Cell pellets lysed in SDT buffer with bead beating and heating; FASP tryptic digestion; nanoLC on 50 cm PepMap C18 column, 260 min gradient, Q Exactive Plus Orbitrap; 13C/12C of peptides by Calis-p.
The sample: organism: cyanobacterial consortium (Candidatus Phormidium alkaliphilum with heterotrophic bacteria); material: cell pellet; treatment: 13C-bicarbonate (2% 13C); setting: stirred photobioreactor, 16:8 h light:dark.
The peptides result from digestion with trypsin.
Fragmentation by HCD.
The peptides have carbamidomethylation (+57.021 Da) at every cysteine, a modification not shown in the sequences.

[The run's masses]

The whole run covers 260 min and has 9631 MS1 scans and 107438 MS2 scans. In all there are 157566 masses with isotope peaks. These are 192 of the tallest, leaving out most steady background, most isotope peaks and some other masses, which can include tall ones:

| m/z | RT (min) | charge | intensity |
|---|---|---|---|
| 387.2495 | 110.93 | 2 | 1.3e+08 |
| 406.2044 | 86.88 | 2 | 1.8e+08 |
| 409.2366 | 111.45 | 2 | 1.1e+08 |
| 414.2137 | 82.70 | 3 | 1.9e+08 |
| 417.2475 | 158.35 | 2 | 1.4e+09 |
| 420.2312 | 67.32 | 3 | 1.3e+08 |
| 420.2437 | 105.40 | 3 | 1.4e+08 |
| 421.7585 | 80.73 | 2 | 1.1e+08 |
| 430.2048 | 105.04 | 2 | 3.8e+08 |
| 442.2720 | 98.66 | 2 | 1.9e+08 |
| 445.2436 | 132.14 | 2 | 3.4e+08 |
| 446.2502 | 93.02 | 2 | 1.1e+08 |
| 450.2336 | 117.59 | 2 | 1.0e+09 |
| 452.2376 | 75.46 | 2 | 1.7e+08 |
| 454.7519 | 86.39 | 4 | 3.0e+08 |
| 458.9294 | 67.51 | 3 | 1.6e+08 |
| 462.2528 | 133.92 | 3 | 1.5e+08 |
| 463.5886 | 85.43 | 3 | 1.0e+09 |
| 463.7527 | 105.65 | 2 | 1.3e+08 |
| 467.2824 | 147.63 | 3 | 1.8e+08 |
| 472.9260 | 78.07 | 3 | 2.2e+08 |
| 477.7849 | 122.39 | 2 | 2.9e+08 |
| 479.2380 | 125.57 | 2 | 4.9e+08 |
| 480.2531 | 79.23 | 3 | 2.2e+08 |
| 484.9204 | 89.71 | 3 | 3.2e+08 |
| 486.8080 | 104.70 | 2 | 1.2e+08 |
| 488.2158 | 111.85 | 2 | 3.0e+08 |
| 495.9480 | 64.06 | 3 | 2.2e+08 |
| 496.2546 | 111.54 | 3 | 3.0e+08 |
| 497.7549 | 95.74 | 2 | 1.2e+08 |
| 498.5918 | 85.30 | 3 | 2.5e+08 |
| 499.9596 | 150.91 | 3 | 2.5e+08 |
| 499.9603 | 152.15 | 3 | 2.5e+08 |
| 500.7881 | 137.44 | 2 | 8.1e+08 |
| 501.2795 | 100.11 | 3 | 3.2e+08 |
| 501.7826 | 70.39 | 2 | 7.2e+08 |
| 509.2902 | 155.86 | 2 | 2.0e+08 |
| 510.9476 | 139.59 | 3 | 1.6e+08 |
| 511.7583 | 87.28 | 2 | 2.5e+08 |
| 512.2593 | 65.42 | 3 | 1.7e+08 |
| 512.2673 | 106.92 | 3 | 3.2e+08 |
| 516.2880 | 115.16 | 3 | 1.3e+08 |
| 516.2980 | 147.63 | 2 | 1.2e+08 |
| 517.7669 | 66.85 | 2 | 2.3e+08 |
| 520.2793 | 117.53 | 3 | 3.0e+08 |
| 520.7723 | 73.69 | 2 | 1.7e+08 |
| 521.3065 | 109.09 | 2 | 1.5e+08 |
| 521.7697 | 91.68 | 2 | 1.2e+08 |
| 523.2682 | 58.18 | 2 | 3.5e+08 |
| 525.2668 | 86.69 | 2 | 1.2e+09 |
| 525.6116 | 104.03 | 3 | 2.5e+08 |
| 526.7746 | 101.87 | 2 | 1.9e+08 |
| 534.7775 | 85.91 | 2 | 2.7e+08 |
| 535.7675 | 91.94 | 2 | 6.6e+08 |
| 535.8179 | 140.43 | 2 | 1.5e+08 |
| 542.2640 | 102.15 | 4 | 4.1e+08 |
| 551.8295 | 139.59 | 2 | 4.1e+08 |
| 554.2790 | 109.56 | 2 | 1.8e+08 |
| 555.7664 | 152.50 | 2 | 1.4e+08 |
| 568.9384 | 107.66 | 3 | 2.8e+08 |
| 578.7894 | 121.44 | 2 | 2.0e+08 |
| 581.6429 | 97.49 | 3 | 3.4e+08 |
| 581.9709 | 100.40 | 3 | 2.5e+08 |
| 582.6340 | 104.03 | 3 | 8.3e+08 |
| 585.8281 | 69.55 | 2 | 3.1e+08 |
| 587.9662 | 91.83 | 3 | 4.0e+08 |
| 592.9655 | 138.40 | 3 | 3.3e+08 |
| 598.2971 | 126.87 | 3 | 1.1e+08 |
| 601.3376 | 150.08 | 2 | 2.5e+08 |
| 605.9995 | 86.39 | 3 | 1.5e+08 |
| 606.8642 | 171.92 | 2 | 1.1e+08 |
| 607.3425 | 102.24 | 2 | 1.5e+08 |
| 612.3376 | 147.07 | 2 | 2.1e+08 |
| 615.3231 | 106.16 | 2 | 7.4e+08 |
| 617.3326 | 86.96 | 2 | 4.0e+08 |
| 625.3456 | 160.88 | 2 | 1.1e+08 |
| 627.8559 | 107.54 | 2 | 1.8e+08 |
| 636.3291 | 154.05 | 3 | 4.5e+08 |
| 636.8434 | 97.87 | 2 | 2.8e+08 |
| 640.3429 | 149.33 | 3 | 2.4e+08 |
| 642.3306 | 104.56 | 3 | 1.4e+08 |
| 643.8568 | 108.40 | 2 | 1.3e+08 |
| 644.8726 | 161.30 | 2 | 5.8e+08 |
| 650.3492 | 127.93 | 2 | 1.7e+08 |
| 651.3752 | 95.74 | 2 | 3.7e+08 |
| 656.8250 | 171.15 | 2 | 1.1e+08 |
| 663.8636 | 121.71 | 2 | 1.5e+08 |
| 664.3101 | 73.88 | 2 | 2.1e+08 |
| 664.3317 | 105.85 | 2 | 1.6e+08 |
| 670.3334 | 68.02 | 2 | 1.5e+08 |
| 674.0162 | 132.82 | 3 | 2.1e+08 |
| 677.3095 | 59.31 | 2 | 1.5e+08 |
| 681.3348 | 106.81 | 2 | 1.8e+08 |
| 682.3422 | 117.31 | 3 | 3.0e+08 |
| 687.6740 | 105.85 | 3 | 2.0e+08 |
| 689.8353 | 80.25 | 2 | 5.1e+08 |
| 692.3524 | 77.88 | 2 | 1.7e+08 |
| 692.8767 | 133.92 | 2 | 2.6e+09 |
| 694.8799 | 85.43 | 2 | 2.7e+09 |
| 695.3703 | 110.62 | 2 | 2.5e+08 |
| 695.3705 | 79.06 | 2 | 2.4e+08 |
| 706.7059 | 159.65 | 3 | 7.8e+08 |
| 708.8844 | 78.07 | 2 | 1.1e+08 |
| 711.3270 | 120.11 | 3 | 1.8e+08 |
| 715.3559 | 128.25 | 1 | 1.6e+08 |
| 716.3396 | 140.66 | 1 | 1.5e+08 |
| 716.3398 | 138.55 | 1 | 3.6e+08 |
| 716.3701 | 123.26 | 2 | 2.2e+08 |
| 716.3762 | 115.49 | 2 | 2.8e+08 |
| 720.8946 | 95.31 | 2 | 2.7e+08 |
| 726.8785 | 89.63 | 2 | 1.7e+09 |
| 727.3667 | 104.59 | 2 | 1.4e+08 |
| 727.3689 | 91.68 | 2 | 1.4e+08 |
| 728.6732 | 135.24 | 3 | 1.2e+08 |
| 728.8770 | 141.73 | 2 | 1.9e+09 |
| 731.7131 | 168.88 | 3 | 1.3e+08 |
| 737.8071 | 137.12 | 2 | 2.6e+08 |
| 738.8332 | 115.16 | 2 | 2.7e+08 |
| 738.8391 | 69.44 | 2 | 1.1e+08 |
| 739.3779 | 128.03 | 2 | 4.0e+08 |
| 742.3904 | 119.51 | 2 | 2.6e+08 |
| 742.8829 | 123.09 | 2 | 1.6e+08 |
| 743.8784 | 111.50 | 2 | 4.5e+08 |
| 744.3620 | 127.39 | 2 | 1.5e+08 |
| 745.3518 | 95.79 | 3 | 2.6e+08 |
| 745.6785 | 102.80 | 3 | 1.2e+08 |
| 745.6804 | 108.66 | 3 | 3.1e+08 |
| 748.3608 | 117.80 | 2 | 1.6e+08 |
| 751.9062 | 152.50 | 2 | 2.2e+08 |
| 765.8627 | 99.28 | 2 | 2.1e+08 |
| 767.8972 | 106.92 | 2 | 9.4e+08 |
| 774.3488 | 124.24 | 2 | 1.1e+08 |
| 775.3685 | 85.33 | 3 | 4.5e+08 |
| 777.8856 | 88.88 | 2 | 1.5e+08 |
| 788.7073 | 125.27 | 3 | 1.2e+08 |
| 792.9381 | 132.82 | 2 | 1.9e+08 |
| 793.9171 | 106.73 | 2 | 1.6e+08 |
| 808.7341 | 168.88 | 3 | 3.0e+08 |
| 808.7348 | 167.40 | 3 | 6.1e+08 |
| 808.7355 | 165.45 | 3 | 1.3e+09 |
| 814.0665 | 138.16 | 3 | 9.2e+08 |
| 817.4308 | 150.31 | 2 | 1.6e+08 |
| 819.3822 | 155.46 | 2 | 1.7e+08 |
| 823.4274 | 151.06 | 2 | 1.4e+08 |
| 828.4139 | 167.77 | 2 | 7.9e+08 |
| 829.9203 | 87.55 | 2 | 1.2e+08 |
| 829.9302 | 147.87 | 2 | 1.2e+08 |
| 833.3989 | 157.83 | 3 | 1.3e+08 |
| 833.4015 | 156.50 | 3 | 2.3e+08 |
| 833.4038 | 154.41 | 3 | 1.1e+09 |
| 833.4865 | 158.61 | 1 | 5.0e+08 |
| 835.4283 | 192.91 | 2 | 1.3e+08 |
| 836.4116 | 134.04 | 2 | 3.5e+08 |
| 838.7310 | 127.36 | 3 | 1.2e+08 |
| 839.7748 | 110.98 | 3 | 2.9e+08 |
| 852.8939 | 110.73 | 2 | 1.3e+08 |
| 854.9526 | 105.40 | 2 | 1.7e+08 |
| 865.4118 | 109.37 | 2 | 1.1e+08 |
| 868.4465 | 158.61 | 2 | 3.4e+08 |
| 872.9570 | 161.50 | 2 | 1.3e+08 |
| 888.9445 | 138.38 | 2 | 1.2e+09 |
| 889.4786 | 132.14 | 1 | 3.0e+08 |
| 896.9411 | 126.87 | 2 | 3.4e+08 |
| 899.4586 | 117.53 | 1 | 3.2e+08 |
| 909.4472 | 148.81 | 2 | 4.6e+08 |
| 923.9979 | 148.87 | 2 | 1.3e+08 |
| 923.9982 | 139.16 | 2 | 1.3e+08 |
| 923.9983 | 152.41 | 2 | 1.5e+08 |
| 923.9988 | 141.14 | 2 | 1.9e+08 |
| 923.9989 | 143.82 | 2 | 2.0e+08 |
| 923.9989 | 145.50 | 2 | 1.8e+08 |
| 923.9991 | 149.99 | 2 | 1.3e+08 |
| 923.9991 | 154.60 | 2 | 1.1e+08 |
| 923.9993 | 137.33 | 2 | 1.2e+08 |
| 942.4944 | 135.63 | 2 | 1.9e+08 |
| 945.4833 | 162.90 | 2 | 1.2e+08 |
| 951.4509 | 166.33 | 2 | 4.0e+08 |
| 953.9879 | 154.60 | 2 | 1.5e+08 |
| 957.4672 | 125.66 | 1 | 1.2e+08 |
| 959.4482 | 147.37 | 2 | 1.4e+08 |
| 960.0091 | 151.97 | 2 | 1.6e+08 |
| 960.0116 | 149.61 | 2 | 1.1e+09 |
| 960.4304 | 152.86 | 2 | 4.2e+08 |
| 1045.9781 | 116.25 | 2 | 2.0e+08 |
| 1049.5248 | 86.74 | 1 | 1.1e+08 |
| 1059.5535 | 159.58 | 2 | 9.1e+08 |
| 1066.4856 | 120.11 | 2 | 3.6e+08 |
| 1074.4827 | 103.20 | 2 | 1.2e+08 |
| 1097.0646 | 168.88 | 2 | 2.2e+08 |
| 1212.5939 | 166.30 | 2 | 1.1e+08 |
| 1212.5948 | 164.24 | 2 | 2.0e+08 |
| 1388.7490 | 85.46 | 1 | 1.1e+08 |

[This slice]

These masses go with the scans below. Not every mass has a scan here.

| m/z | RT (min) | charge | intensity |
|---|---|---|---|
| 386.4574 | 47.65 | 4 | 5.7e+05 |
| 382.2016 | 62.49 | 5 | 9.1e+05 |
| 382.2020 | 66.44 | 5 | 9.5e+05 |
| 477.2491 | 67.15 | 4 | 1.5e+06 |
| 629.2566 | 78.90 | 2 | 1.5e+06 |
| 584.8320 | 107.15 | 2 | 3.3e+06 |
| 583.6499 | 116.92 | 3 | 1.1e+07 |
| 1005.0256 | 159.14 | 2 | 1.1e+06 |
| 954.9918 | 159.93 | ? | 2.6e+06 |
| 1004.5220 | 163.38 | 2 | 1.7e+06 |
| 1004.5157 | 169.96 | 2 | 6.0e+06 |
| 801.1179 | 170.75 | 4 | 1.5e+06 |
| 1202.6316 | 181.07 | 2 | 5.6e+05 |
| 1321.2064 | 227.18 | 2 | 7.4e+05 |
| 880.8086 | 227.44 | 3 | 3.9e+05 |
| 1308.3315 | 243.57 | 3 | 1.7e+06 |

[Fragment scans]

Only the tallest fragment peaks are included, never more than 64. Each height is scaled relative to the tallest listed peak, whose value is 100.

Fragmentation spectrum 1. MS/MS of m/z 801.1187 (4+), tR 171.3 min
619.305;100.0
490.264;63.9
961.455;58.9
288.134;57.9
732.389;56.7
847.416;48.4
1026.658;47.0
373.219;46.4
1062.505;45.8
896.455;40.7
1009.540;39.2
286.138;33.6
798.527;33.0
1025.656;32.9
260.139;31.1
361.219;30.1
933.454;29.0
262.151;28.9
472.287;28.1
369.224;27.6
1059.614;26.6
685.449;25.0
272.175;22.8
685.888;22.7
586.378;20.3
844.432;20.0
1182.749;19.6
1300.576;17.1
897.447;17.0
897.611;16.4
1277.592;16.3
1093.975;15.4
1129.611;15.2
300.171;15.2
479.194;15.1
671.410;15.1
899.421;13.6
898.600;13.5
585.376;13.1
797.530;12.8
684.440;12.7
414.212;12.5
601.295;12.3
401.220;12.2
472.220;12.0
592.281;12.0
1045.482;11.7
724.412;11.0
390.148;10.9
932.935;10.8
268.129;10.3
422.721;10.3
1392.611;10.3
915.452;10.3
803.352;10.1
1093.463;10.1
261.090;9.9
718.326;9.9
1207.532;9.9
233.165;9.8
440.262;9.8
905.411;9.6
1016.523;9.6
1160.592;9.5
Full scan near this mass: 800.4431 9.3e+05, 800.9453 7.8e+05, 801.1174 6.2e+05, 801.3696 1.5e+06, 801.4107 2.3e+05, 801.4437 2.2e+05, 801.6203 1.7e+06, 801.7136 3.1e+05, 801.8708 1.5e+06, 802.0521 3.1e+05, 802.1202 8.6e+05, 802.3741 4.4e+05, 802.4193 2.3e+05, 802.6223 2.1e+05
Top hit: TTTWIWNLHADAHDFDSQTNDLEEVSR
Assignment confidence: good
Annotation: y(2) 262.15, b(3)-H2O 286.14, y(3) 361.22, int TWI 401.22, int IWN 414.21, b(4)-H2O 472.22, y(4) 490.26, y(5)-H2O 601.30, y(5) 619.31, y(6) 732.39, y(7) 847.42, b(15)²⁺ 905.41, y(8) 961.46, b(8) 1016.52, y(9)-NH3 1045.48, y(9) 1062.51, y(19)²⁺ 1093.46, y(11) 1277.59, y(12) 1392.61

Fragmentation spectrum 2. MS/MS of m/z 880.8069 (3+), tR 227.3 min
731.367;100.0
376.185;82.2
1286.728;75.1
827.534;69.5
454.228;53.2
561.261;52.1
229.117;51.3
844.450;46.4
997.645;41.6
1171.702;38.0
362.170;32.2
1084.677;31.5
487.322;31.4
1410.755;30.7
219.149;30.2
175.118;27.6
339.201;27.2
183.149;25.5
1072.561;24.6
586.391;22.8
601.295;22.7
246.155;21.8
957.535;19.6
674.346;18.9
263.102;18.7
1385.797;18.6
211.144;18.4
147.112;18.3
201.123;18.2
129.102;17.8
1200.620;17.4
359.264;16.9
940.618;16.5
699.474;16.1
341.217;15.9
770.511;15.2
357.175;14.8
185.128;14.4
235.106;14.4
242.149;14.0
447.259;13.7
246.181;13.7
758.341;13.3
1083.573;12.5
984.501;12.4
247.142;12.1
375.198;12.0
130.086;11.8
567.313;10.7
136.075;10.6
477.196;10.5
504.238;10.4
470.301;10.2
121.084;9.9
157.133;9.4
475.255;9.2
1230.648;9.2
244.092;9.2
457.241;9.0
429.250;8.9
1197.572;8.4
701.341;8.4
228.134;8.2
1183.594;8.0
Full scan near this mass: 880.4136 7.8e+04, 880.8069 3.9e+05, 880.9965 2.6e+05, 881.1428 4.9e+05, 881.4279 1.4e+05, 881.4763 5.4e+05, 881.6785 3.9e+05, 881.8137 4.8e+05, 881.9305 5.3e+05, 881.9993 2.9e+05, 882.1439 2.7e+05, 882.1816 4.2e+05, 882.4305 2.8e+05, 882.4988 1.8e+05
Top hit: LALSTNANQAVFPLQDLLGLGEEAR
Assignment confidence: firm
Annotation: a(2) 157.13, y(1) 175.12, b(2) 185.13, int GLG 228.13, y(2) 246.16, int PLQ 339.20, int LGLG 341.22, int LQD 357.18, y(3) 375.20, int PLQD 454.23, y(4) 504.24, y(5) 561.26, int PLQDL 567.31, y(6) 674.35, y(7) 731.37, y(8) 844.45, y(9) 957.54, b(10) 984.50, y(10) 1072.56, b(11) 1083.57, y(11)-NH3 1183.59, y(11) 1200.62, b(12) 1230.65, y(13) 1410.76
Another precursor seems to contribute: IDFVDSSGLGALVQLVK [z=2] - y(1) 147.11, b(2) 229.12, y(2) 246.18, y(3) 359.26, b(3) 376.19, b(4) 475.26, y(4) 487.32, y(5) 586.39, y(6) 699.47, y(7) 770.51, y(8) 827.53, y(9) 940.62, y(11) 1084.68, y(12) 1171.70, y(13) 1286.73, y(14) 1385.80

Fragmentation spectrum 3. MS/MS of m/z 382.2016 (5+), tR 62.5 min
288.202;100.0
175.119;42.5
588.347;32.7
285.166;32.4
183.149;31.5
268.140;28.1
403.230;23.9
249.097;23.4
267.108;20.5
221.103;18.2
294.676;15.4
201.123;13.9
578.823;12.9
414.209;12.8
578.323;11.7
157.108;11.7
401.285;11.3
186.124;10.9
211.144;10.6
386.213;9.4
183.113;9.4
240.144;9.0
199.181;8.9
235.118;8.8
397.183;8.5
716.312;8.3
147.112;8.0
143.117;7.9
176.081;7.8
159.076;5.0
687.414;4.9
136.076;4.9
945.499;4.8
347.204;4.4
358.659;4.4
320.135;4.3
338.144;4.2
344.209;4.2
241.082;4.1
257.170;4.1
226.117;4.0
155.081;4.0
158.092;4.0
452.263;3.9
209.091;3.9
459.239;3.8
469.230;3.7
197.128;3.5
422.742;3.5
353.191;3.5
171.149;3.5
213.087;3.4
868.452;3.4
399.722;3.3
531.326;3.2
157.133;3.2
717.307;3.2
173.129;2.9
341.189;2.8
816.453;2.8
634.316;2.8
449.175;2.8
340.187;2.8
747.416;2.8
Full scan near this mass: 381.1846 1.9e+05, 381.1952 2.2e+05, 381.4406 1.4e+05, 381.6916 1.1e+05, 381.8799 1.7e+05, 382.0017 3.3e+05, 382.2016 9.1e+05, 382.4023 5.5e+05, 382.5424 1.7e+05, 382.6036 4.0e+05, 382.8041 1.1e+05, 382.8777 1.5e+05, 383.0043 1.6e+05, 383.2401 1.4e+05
Top hit: RQEAEHPIEEVGKDLR at M+1
Assignment confidence: firm
Annotation: y(1)-H2O 157.11, y(1)-NH3 158.09, y(1) 175.12, int PI-CO 183.15, int GK 186.12, int PI 211.14, int HP 235.12, int EH-H2O 249.10, a(2) 257.17, int EH 267.11, b(2)-NH3 268.14, b(2) 285.17, y(2) 288.20, y(5)²⁺ 294.68, int AEH-H2O 320.14, int AEH 338.14, int PIE 340.19, y(6)²⁺ 344.21, a(3) 386.21, b(3)-NH3 397.18, y(7)-H2O²⁺ 399.72, y(3) 403.23, b(3) 414.21, int PIEE 469.23, y(4) 531.33, y(10)²⁺ 578.32, y(10)²⁺ iso1 578.82, y(5) 588.35, y(6) 687.41, y(7) 816.45, y(8) 945.50

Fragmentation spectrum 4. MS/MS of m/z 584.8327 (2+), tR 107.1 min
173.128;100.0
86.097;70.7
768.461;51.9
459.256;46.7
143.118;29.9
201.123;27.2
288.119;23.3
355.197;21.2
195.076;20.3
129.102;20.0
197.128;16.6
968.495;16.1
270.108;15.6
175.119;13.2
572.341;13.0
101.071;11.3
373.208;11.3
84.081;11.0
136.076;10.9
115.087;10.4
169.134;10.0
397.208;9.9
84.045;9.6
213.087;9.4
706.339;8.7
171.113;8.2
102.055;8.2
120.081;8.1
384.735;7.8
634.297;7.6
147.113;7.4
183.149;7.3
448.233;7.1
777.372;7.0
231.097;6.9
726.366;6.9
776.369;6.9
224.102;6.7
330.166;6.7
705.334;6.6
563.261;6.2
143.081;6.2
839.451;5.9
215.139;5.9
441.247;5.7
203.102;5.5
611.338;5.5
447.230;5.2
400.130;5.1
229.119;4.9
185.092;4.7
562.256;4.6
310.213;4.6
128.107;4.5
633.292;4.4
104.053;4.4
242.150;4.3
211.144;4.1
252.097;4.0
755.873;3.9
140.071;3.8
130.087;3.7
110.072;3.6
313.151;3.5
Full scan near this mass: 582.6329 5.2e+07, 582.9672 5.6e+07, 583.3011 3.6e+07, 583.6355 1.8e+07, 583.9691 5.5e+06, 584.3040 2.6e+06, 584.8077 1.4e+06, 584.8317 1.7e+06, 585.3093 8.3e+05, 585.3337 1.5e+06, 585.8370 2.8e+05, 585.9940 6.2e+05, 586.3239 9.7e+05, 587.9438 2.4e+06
Top hit: ETGIPVLPSQK
Assignment confidence: firm
Annotation: immonium E-H2O 84.05, immonium K-NH3 84.08, immonium L/I 86.10, immonium Q 101.07, a(1) 102.06, y(1)-H2O 129.10, y(1)-NH3 130.09, y(1) 147.11, a(2) 203.10, b(2)-H2O 213.09, b(2) 231.10, b(3)-H2O 270.11, b(3) 288.12, int IPV 310.21, int PSQ 313.15, y(7)²⁺ 384.74, y(4)-H2O 441.25, y(4) 459.26, y(5) 572.34, y(7) 768.46
Another precursor seems to contribute: TVEIDTLSYK [z=2] - b(2) 201.12, b(3) 330.17, y(3) 397.21, y(5) 611.34, y(6) 726.37, y(7) 839.45, y(8) 968.50

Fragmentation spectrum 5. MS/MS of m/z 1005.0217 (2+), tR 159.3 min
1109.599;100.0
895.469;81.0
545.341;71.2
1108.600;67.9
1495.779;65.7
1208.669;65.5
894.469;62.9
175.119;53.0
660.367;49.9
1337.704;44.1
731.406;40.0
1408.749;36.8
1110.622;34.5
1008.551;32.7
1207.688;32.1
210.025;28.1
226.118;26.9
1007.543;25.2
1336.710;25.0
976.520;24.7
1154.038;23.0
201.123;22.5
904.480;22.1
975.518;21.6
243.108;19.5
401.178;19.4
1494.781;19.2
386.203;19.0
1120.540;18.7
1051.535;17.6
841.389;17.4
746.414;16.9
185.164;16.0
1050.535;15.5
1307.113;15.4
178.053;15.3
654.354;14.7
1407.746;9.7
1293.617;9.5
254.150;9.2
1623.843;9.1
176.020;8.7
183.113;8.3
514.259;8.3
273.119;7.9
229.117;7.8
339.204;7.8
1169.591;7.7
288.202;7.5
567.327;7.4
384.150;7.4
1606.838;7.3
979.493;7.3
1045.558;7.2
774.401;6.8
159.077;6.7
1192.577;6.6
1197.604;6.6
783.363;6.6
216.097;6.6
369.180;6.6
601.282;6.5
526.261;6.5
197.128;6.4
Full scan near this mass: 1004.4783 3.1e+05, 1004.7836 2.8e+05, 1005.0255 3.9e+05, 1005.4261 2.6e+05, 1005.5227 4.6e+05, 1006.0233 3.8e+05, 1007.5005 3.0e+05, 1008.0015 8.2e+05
Top hit: ISANQSAEVTIYAN[Deamidated]GTVIR at M+1
Assignment confidence: fair
Annotation: int SA 159.08, y(1) 175.12, b(2)-H2O 183.11, b(2) 201.12, int QS 216.10, int EV 229.12, int NQ 243.11, b(3)-H2O 254.15, int SAN 273.12, y(2) 288.20, b(4)-NH3 369.18, b(4) 386.20, int SANQ 401.18, b(5) 514.26, y(5) 545.34, y(6) 660.37, y(7) 731.41, b(8)-H2O 783.36, y(8) 894.47, y(17)-H2O²⁺ 895.47, y(9) 1007.54, y(9) iso1 1008.55, y(10) 1108.60, y(10) iso1 1109.60, y(12) 1336.71, y(12) iso1 1337.70, y(13) 1407.75, y(13) iso1 1408.75, y(14) 1494.78, y(14) iso1 1495.78

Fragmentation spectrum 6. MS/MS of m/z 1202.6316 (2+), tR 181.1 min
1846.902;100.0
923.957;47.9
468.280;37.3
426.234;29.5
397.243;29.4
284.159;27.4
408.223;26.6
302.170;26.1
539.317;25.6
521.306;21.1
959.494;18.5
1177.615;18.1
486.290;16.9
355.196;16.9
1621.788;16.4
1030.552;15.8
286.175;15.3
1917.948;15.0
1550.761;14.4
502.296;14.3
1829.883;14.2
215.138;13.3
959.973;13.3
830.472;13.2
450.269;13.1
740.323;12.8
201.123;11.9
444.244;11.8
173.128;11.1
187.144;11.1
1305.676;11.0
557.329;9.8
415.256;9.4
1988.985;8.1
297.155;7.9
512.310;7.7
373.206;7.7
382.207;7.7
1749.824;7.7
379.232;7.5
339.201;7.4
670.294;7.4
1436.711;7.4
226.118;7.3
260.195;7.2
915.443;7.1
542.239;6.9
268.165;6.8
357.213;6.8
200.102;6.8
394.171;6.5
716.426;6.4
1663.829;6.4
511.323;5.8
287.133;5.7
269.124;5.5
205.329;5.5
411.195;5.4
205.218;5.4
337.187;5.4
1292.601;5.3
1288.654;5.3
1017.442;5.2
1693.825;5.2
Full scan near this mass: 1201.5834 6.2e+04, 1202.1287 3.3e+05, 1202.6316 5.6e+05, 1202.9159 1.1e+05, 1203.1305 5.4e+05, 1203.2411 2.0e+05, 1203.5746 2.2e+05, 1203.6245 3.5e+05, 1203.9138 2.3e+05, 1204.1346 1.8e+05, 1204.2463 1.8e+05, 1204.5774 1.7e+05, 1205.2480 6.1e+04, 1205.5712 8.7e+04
Top hit: SITIAAPGAAN[Deamidated]MQFAENTLNKIK
Assignment confidence: speculative
Alternatives: SITIAAPGAANMQFAENTLN[Deamidated]KIK [speculative]; SITIAAPGAANMQFAEN[Deamidated]TLNKIK [speculative]; SITIAAPGAANMQFAENTLNKIK at M+1 [speculative]
Either deamidation, or the instrument picked a heavier isotope.
Annotation (top candidate): a(2) 173.13, int GAA 200.10, b(2) 201.12, int APG 226.12, y(2) 260.20, int TIA-H2O 268.17, b(3)-H2O 284.16, int TIA 286.18, int AAPG 297.16, b(3) 302.17, int TIAA 357.21, b(4)-H2O 397.24, b(4) 415.26, b(5)-H2O 468.28, b(5) 486.29, b(6)-H2O 539.32, b(6) 557.33, y(18)²⁺ 959.97, y(15) 1693.83

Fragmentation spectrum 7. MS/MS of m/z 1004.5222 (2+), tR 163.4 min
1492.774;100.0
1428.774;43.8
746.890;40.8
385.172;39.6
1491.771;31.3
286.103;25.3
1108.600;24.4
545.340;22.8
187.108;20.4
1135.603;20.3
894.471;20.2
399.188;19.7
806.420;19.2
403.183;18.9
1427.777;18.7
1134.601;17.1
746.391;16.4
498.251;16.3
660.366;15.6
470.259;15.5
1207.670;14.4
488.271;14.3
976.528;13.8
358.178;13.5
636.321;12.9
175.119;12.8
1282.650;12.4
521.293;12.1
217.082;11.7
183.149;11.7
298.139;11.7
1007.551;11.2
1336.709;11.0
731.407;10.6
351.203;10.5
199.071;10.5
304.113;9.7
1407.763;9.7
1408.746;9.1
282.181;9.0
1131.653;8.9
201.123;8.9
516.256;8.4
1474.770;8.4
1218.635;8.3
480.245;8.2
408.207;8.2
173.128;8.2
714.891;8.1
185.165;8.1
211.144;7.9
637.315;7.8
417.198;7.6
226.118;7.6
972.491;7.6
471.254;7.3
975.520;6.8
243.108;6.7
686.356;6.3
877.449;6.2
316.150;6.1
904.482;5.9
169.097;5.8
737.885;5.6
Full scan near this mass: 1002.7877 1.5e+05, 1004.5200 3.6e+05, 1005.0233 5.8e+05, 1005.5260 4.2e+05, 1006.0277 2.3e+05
Top hit: ISANQSAEVTIYAN[Deamidated]GTVIR
Assignment confidence: firm
Annotation: a(2) 173.13, y(1) 175.12, b(2) 201.12, y(5) 545.34, y(6) 660.37, y(7) 731.41, y(8)-NH3 877.45, y(8) 894.47, y(9) 1007.55, y(10) 1108.60, y(11) 1207.67, y(12) 1336.71, y(13) 1407.76

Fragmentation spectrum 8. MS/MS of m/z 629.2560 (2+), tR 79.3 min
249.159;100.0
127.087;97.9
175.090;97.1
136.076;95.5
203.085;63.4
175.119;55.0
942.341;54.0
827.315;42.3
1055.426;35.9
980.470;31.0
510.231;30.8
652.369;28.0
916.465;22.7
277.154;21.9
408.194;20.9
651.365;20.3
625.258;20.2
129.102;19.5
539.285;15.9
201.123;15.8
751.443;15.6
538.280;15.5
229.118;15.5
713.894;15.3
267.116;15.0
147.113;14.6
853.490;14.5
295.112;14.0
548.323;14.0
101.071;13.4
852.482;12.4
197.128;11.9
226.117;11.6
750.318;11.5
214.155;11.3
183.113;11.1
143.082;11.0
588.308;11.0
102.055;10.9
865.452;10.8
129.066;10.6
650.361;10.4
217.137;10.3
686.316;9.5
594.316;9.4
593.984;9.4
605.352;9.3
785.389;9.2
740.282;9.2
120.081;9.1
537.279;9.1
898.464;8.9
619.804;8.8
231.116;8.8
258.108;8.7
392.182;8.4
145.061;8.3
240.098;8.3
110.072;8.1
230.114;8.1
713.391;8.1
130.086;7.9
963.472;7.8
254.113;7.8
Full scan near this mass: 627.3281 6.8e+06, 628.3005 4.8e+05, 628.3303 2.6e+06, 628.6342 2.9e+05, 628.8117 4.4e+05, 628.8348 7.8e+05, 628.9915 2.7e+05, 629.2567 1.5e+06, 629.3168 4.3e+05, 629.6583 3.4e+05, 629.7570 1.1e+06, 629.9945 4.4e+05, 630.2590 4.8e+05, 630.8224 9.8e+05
Top hit: AMLDSDDYGDR
Assignment confidence: firm
Annotation: immonium Y 136.08, a(2) 175.09, y(1) 175.12, b(2) 203.09, y(4) 510.23, y(5) 625.26, y(6) 740.28, y(7) 827.32, y(8) 942.34, y(9) 1055.43

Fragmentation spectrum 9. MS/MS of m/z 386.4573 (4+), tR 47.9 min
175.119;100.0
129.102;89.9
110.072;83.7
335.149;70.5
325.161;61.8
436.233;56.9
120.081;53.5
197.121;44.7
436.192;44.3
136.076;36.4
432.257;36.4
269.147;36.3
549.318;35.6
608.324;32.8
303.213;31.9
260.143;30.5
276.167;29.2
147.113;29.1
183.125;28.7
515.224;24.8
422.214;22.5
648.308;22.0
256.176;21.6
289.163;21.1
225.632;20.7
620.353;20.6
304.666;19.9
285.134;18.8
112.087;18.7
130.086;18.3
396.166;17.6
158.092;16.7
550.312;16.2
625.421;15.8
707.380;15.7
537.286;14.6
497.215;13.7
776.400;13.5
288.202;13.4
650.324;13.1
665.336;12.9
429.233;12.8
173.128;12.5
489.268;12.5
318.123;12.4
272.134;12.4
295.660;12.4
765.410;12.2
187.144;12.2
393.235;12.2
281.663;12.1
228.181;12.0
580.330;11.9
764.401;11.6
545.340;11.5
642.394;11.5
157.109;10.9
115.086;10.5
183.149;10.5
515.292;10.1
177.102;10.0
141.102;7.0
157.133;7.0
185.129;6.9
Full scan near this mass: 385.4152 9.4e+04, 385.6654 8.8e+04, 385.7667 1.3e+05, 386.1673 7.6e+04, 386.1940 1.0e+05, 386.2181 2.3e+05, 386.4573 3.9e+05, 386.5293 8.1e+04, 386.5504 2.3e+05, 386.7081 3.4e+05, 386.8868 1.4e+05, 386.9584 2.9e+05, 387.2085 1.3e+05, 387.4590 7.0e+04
Top hit: EGRPPEKVTLTCR
Assignment confidence: good
Annotation: immonium R-NH3 112.09, y(1)-H2O 157.11, y(1)-NH3 158.09, y(1) 175.12, b(5)²⁺ 269.15, y(2)-NH3 318.12, b(3)-H2O 325.16, y(2) 335.15, b(4)-H2O 422.21, y(3) 436.19, b(5) 537.29, b(6)-H2O 648.31, y(5) 650.32, y(12)²⁺ 707.38, b(7)-H2O 776.40
Another precursor seems to contribute: RVHGSALFNR [z=3] - b(2) 256.18, y(2) 289.16, b(3) 393.24, y(3) 436.23, y(4) 549.32, b(6) 608.32, y(5) 620.35, y(7) 764.40

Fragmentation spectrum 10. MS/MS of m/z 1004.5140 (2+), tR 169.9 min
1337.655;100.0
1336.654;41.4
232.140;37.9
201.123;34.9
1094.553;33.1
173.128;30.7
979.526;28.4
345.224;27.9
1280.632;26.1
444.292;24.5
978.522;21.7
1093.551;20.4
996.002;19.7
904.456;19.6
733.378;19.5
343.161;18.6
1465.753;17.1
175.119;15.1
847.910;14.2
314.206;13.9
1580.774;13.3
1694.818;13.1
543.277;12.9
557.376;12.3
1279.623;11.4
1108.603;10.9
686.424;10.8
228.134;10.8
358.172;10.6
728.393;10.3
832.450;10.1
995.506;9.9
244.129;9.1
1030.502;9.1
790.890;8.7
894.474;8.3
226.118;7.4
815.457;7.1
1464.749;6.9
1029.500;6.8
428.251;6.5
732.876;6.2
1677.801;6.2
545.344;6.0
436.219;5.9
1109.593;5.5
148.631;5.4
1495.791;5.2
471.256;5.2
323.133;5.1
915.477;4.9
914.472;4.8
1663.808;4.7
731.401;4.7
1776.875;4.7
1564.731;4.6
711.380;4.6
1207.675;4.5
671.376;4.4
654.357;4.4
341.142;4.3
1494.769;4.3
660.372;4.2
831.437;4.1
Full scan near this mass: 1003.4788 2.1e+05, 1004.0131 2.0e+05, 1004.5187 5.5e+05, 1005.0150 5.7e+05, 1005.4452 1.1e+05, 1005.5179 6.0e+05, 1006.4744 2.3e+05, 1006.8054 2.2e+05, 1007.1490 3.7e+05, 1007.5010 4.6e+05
The same precursor as scan 7, but 6 min later. The peaks in common include that scan's b(2), y(1), y(5), y(6), y(7), y(8), y(10) and y(11).
Top hit: ISANQSAEVTIYAN[Deamidated]GTVIR
Assignment confidence: good
Annotation: a(2) 173.13, y(1) 175.12, b(2) 201.12, y(5) 545.34, y(6) 660.37, y(7) 731.40, y(8) 894.47, y(17)²⁺ 904.46, parent-H2O²⁺ 995.51, parent-NH3²⁺ 996.00, y(10) 1108.60, y(11) 1207.68, y(14) 1494.77

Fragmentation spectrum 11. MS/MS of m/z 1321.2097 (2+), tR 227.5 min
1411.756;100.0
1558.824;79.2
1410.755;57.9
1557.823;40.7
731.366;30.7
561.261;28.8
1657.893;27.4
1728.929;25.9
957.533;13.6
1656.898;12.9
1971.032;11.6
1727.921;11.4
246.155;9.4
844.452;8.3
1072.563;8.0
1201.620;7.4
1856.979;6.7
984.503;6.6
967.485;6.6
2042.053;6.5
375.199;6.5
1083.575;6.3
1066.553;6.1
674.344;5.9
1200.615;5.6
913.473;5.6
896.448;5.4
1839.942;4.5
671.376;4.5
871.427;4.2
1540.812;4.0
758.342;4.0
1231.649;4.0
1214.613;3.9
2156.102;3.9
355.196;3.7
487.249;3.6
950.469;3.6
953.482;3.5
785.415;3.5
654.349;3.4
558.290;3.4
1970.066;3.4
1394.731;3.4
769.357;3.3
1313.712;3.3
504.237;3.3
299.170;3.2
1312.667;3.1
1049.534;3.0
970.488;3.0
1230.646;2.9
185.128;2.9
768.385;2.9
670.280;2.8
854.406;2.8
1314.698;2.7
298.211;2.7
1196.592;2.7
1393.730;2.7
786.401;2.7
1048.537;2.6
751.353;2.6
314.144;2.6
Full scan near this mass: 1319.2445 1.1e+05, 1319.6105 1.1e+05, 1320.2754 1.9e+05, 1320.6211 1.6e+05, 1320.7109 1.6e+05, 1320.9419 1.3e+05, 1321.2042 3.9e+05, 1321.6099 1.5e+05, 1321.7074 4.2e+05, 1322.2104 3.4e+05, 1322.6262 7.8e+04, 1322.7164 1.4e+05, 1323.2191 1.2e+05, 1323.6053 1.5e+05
Top hit: LALSTNANQAVFPLQDLLGLGEEAR at M+1
Assignment confidence: tentative
Alternatives: LALSTNANQAVFPLQ[Deamidated]DLLGLGEEAR [tentative]
Either deamidation, or the instrument picked a heavier isotope.
Annotation (top candidate): b(2) 185.13, y(2) 246.16, b(3) 298.21, int QAV 299.17, int ANQ 314.14, y(3) 375.20, y(4) 504.24, y(5) 561.26, b(7)-NH3 654.35, b(7) 671.38, y(6) 674.34, y(7) 731.37, b(8)-NH3 768.39, b(8) 785.42, y(8) 844.45, b(9)-NH3 896.45, b(9) 913.47, y(9) 957.53, b(10)-NH3 967.49, b(10) 984.50, b(11)-NH3 1066.55, y(10) 1072.56, b(11) 1083.58, y(11) 1200.62, y(11) iso1 1201.62, b(12) 1230.65, b(12) iso1 1231.65, y(12) 1313.71, y(13)-NH3 1393.73, y(13)-NH3 iso1 1394.73, y(13) 1410.76, y(13) iso1 1411.76, y(14)-NH3 1540.81, y(14) 1557.82, y(14) iso1 1558.82, y(15) 1656.90, y(15) iso1 1657.89, y(16) 1727.92, y(16) iso1 1728.93

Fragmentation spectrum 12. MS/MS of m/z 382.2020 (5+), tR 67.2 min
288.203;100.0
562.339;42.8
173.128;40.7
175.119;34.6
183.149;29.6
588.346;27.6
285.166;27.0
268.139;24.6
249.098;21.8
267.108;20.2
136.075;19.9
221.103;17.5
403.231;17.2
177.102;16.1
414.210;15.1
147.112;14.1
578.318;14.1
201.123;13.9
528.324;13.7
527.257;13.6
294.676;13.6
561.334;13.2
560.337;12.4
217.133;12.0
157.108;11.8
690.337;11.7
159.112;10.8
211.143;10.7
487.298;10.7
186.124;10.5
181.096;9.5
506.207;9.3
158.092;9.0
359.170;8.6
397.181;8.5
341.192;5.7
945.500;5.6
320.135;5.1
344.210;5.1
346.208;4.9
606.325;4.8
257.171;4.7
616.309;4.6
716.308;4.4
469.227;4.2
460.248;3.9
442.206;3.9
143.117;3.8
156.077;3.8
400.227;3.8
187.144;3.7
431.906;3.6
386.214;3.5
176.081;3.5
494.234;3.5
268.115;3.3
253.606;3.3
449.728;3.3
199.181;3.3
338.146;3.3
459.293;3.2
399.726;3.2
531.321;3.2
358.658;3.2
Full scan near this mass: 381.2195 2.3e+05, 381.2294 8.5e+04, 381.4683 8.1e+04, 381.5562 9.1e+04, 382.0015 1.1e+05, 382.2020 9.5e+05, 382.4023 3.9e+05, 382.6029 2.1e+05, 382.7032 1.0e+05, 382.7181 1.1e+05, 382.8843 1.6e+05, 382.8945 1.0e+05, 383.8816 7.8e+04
Top hit: RQEAEHPIEEVGKDLR at M+1
Assignment confidence: firm
Annotation: y(1)-H2O 157.11, y(1)-NH3 158.09, y(1) 175.12, a(2) 257.17, b(2)-NH3 268.14, b(2) 285.17, y(2) 288.20, y(5)²⁺ 294.68, int AEH-H2O 320.14, int AEH 338.15, y(6)²⁺ 344.21, a(3) 386.21, b(3)-NH3 397.18, y(7)-H2O²⁺ 399.73, y(7)-H2O²⁺ iso1 400.23, y(3) 403.23, b(3) 414.21, int PIEE 469.23, y(4) 531.32, y(10)²⁺ 578.32, y(5) 588.35, y(8) 945.50

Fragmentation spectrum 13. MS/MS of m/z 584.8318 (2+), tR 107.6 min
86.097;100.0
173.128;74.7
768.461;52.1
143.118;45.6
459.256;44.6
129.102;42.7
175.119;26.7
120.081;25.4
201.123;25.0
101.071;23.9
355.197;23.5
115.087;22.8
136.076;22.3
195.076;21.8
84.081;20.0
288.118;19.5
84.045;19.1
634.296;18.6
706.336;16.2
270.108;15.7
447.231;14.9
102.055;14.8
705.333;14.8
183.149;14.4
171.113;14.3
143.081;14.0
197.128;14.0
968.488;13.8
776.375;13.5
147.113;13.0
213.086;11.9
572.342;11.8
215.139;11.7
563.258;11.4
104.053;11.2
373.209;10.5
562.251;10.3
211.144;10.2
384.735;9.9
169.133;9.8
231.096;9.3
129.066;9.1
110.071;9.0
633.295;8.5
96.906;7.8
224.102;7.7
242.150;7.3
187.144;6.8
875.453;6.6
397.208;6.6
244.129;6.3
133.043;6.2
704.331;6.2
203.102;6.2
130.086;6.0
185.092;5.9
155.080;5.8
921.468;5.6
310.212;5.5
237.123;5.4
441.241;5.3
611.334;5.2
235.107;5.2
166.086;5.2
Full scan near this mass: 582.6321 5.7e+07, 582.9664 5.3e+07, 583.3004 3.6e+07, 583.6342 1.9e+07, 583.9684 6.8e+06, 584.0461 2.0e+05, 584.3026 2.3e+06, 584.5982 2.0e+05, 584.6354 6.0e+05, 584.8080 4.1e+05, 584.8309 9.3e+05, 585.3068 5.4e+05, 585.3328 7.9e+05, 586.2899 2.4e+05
The same precursor as scan 4. Shared peaks include that scan's b(2), b(3), y(1), y(4), y(5), y(7) and y(7)²⁺.
Top hit: ETGIPVLPSQK
Assignment confidence: firm
Annotation: immonium E-H2O 84.05, immonium K-NH3 84.08, immonium L/I 86.10, immonium Q 101.07, a(1) 102.06, y(1)-H2O 129.10, y(1)-NH3 130.09, y(1) 147.11, a(2) 203.10, b(2)-H2O 213.09, b(2) 231.10, b(3)-H2O 270.11, b(3) 288.12, int IPV 310.21, y(7)²⁺ 384.74, y(4)-H2O 441.24, y(4) 459.26, y(5) 572.34, y(7) 768.46

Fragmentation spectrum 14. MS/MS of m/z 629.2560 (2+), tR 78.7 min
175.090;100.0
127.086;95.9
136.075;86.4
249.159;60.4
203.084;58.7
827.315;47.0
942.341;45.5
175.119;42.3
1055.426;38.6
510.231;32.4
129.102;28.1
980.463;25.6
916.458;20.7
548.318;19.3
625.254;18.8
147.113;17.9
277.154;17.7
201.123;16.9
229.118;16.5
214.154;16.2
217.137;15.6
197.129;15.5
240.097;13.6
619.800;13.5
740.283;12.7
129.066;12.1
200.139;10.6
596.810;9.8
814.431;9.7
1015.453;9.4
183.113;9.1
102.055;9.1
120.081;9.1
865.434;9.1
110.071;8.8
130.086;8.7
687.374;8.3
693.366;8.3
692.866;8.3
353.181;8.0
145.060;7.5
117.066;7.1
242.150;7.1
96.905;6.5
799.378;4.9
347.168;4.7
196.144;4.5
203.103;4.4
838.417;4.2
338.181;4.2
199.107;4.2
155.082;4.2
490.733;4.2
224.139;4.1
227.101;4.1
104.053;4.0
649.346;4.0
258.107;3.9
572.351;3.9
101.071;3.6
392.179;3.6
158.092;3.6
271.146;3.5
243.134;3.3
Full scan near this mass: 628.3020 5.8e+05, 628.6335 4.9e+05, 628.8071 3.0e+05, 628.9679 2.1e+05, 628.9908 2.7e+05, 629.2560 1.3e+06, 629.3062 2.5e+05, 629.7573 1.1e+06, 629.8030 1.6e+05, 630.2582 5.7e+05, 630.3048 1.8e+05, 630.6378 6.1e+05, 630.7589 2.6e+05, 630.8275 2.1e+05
Same precursor as scan 8. Shared peaks include that scan's b(2), y(1), y(4), y(5), y(6), y(7), y(8) and y(9).
Top hit: AMLDSDDYGDR
Assignment confidence: firm
Annotation: immonium M 104.05, immonium Y 136.08, y(1)-NH3 158.09, a(2) 175.09, y(1) 175.12, int LD-CO 201.12, b(2) 203.08, int LD 229.12, y(3) 347.17, y(4) 510.23, y(5) 625.25, y(6) 740.28, y(7) 827.32, y(8) 942.34, y(9) 1055.43

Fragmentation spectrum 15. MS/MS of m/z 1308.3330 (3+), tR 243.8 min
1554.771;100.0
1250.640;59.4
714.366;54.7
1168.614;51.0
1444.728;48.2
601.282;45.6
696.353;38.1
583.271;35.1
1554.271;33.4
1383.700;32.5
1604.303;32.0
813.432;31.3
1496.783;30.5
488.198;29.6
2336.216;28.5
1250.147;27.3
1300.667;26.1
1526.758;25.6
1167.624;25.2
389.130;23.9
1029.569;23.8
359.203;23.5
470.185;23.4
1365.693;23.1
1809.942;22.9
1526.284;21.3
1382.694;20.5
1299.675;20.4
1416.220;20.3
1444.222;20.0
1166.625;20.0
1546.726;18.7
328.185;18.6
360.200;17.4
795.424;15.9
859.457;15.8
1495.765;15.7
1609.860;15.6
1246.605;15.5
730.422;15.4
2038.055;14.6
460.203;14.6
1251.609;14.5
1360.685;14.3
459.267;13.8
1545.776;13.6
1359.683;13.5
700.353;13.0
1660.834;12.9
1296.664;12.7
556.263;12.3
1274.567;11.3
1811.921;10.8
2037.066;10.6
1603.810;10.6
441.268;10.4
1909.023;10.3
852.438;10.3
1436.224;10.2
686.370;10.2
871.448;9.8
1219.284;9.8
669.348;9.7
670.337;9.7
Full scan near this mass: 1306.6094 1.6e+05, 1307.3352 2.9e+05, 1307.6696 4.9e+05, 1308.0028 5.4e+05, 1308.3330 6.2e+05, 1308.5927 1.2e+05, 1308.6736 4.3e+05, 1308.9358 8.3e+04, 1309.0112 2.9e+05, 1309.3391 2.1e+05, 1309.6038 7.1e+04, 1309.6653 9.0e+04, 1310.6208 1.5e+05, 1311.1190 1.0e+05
Top hit: SGDDVLLVGYGTM[Oxidation]VYPAMQ[Deamidated]VAEILSEHGIEATVVNAR at M+1
Assignment confidence: good
Annotation: int DVL 328.19, y(3) 360.20, int DVLL 441.27, y(4) 459.27, b(7) 700.35, y(7) 730.42, y(8) 859.46, y(10) 1029.57, y(11) 1166.63, y(11) iso1 1167.62, y(22)²⁺ 1168.61, y(23)²⁺ 1250.15, y(23)²⁺ iso1 1250.64, y(24)²⁺ 1299.68, b(14)-CH4SO 1359.68, b(14)-CH4SO iso1 1360.69, y(13)-NH3 1365.69, y(13) 1382.69, y(13) iso1 1383.70, y(14) 1495.77, y(19) 2037.07, y(19) iso1 2038.06, y(22) 2336.22

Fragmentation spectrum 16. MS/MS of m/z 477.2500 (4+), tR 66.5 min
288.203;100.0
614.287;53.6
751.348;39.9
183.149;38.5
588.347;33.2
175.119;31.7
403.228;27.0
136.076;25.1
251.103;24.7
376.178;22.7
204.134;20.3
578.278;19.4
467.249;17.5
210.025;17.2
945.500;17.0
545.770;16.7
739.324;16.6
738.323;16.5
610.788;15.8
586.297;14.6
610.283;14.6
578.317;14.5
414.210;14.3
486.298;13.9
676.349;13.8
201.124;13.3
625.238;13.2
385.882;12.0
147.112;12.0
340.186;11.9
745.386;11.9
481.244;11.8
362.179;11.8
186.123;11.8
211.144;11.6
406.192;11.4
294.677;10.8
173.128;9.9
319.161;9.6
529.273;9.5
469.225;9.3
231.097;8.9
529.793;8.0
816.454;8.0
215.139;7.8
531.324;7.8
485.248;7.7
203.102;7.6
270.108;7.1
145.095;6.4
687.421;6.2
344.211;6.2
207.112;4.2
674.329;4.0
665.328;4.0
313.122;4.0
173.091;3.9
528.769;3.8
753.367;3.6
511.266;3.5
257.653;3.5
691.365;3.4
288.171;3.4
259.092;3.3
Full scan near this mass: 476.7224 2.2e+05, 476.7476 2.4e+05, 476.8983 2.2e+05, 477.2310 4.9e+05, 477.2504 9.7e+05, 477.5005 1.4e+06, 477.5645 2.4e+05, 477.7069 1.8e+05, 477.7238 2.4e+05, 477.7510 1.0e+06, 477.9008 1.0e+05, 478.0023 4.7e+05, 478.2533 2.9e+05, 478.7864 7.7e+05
Top hit: RQEAEHPIEEVGKDLR
Assignment confidence: firm
Annotation: y(1) 175.12, int PI-CO 183.15, int GK 186.12, int PI 211.14, int EE-CO 231.10, y(4)-NH3²⁺ 257.65, int EE 259.09, y(2) 288.20, y(5)²⁺ 294.68, int PIE 340.19, y(6)²⁺ 344.21, b(6)²⁺ 376.18, y(10)³⁺ 385.88, y(3) 403.23, b(3) 414.21, int PIEE 469.23, b(8)²⁺ 481.24, b(4) 485.25, y(9)²⁺ 529.79, y(4) 531.32, b(9)²⁺ 545.77, y(10)²⁺ 578.32, a(5) 586.30, y(5) 588.35, b(10)²⁺ 610.28, b(10)²⁺ iso1 610.79, b(5) 614.29, y(6) 687.42, b(6) 751.35, y(7) 816.45, y(8) 945.50

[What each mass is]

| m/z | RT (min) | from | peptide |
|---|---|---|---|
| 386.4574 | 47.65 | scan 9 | EGRPPEKVTLTCR |
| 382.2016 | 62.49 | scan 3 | RQEAEHPIEEVGKDLR at M+1 |
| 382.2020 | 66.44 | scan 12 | RQEAEHPIEEVGKDLR at M+1 |
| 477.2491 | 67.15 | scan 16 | RQEAEHPIEEVGKDLR |
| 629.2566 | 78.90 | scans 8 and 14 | AMLDSDDYGDR |
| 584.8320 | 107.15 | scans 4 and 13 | ETGIPVLPSQK |
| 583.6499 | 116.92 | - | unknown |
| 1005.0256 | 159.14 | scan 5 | ISANQSAEVTIYAN[Deamidated]GTVIR at M+1 (uncertain) |
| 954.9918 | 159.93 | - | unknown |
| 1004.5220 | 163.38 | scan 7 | ISANQSAEVTIYAN[Deamidated]GTVIR |
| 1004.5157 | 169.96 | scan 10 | ISANQSAEVTIYAN[Deamidated]GTVIR |
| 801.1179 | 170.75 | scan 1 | TTTWIWNLHADAHDFDSQTNDLEEVSR |
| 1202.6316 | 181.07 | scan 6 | SITIAAPGAAN[Deamidated]MQFAENTLNKIK (only a guess) |
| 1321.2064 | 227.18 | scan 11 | LALSTNANQAVFPLQDLLGLGEEAR at M+1 (uncertain) |
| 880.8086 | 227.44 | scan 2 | LALSTNANQAVFPLQDLLGLGEEAR |
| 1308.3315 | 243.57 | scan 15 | SGDDVLLVGYGTM[Oxidation]VYPAMQ[Deamidated]VAEILSEHGIEATVVNAR at M+1 |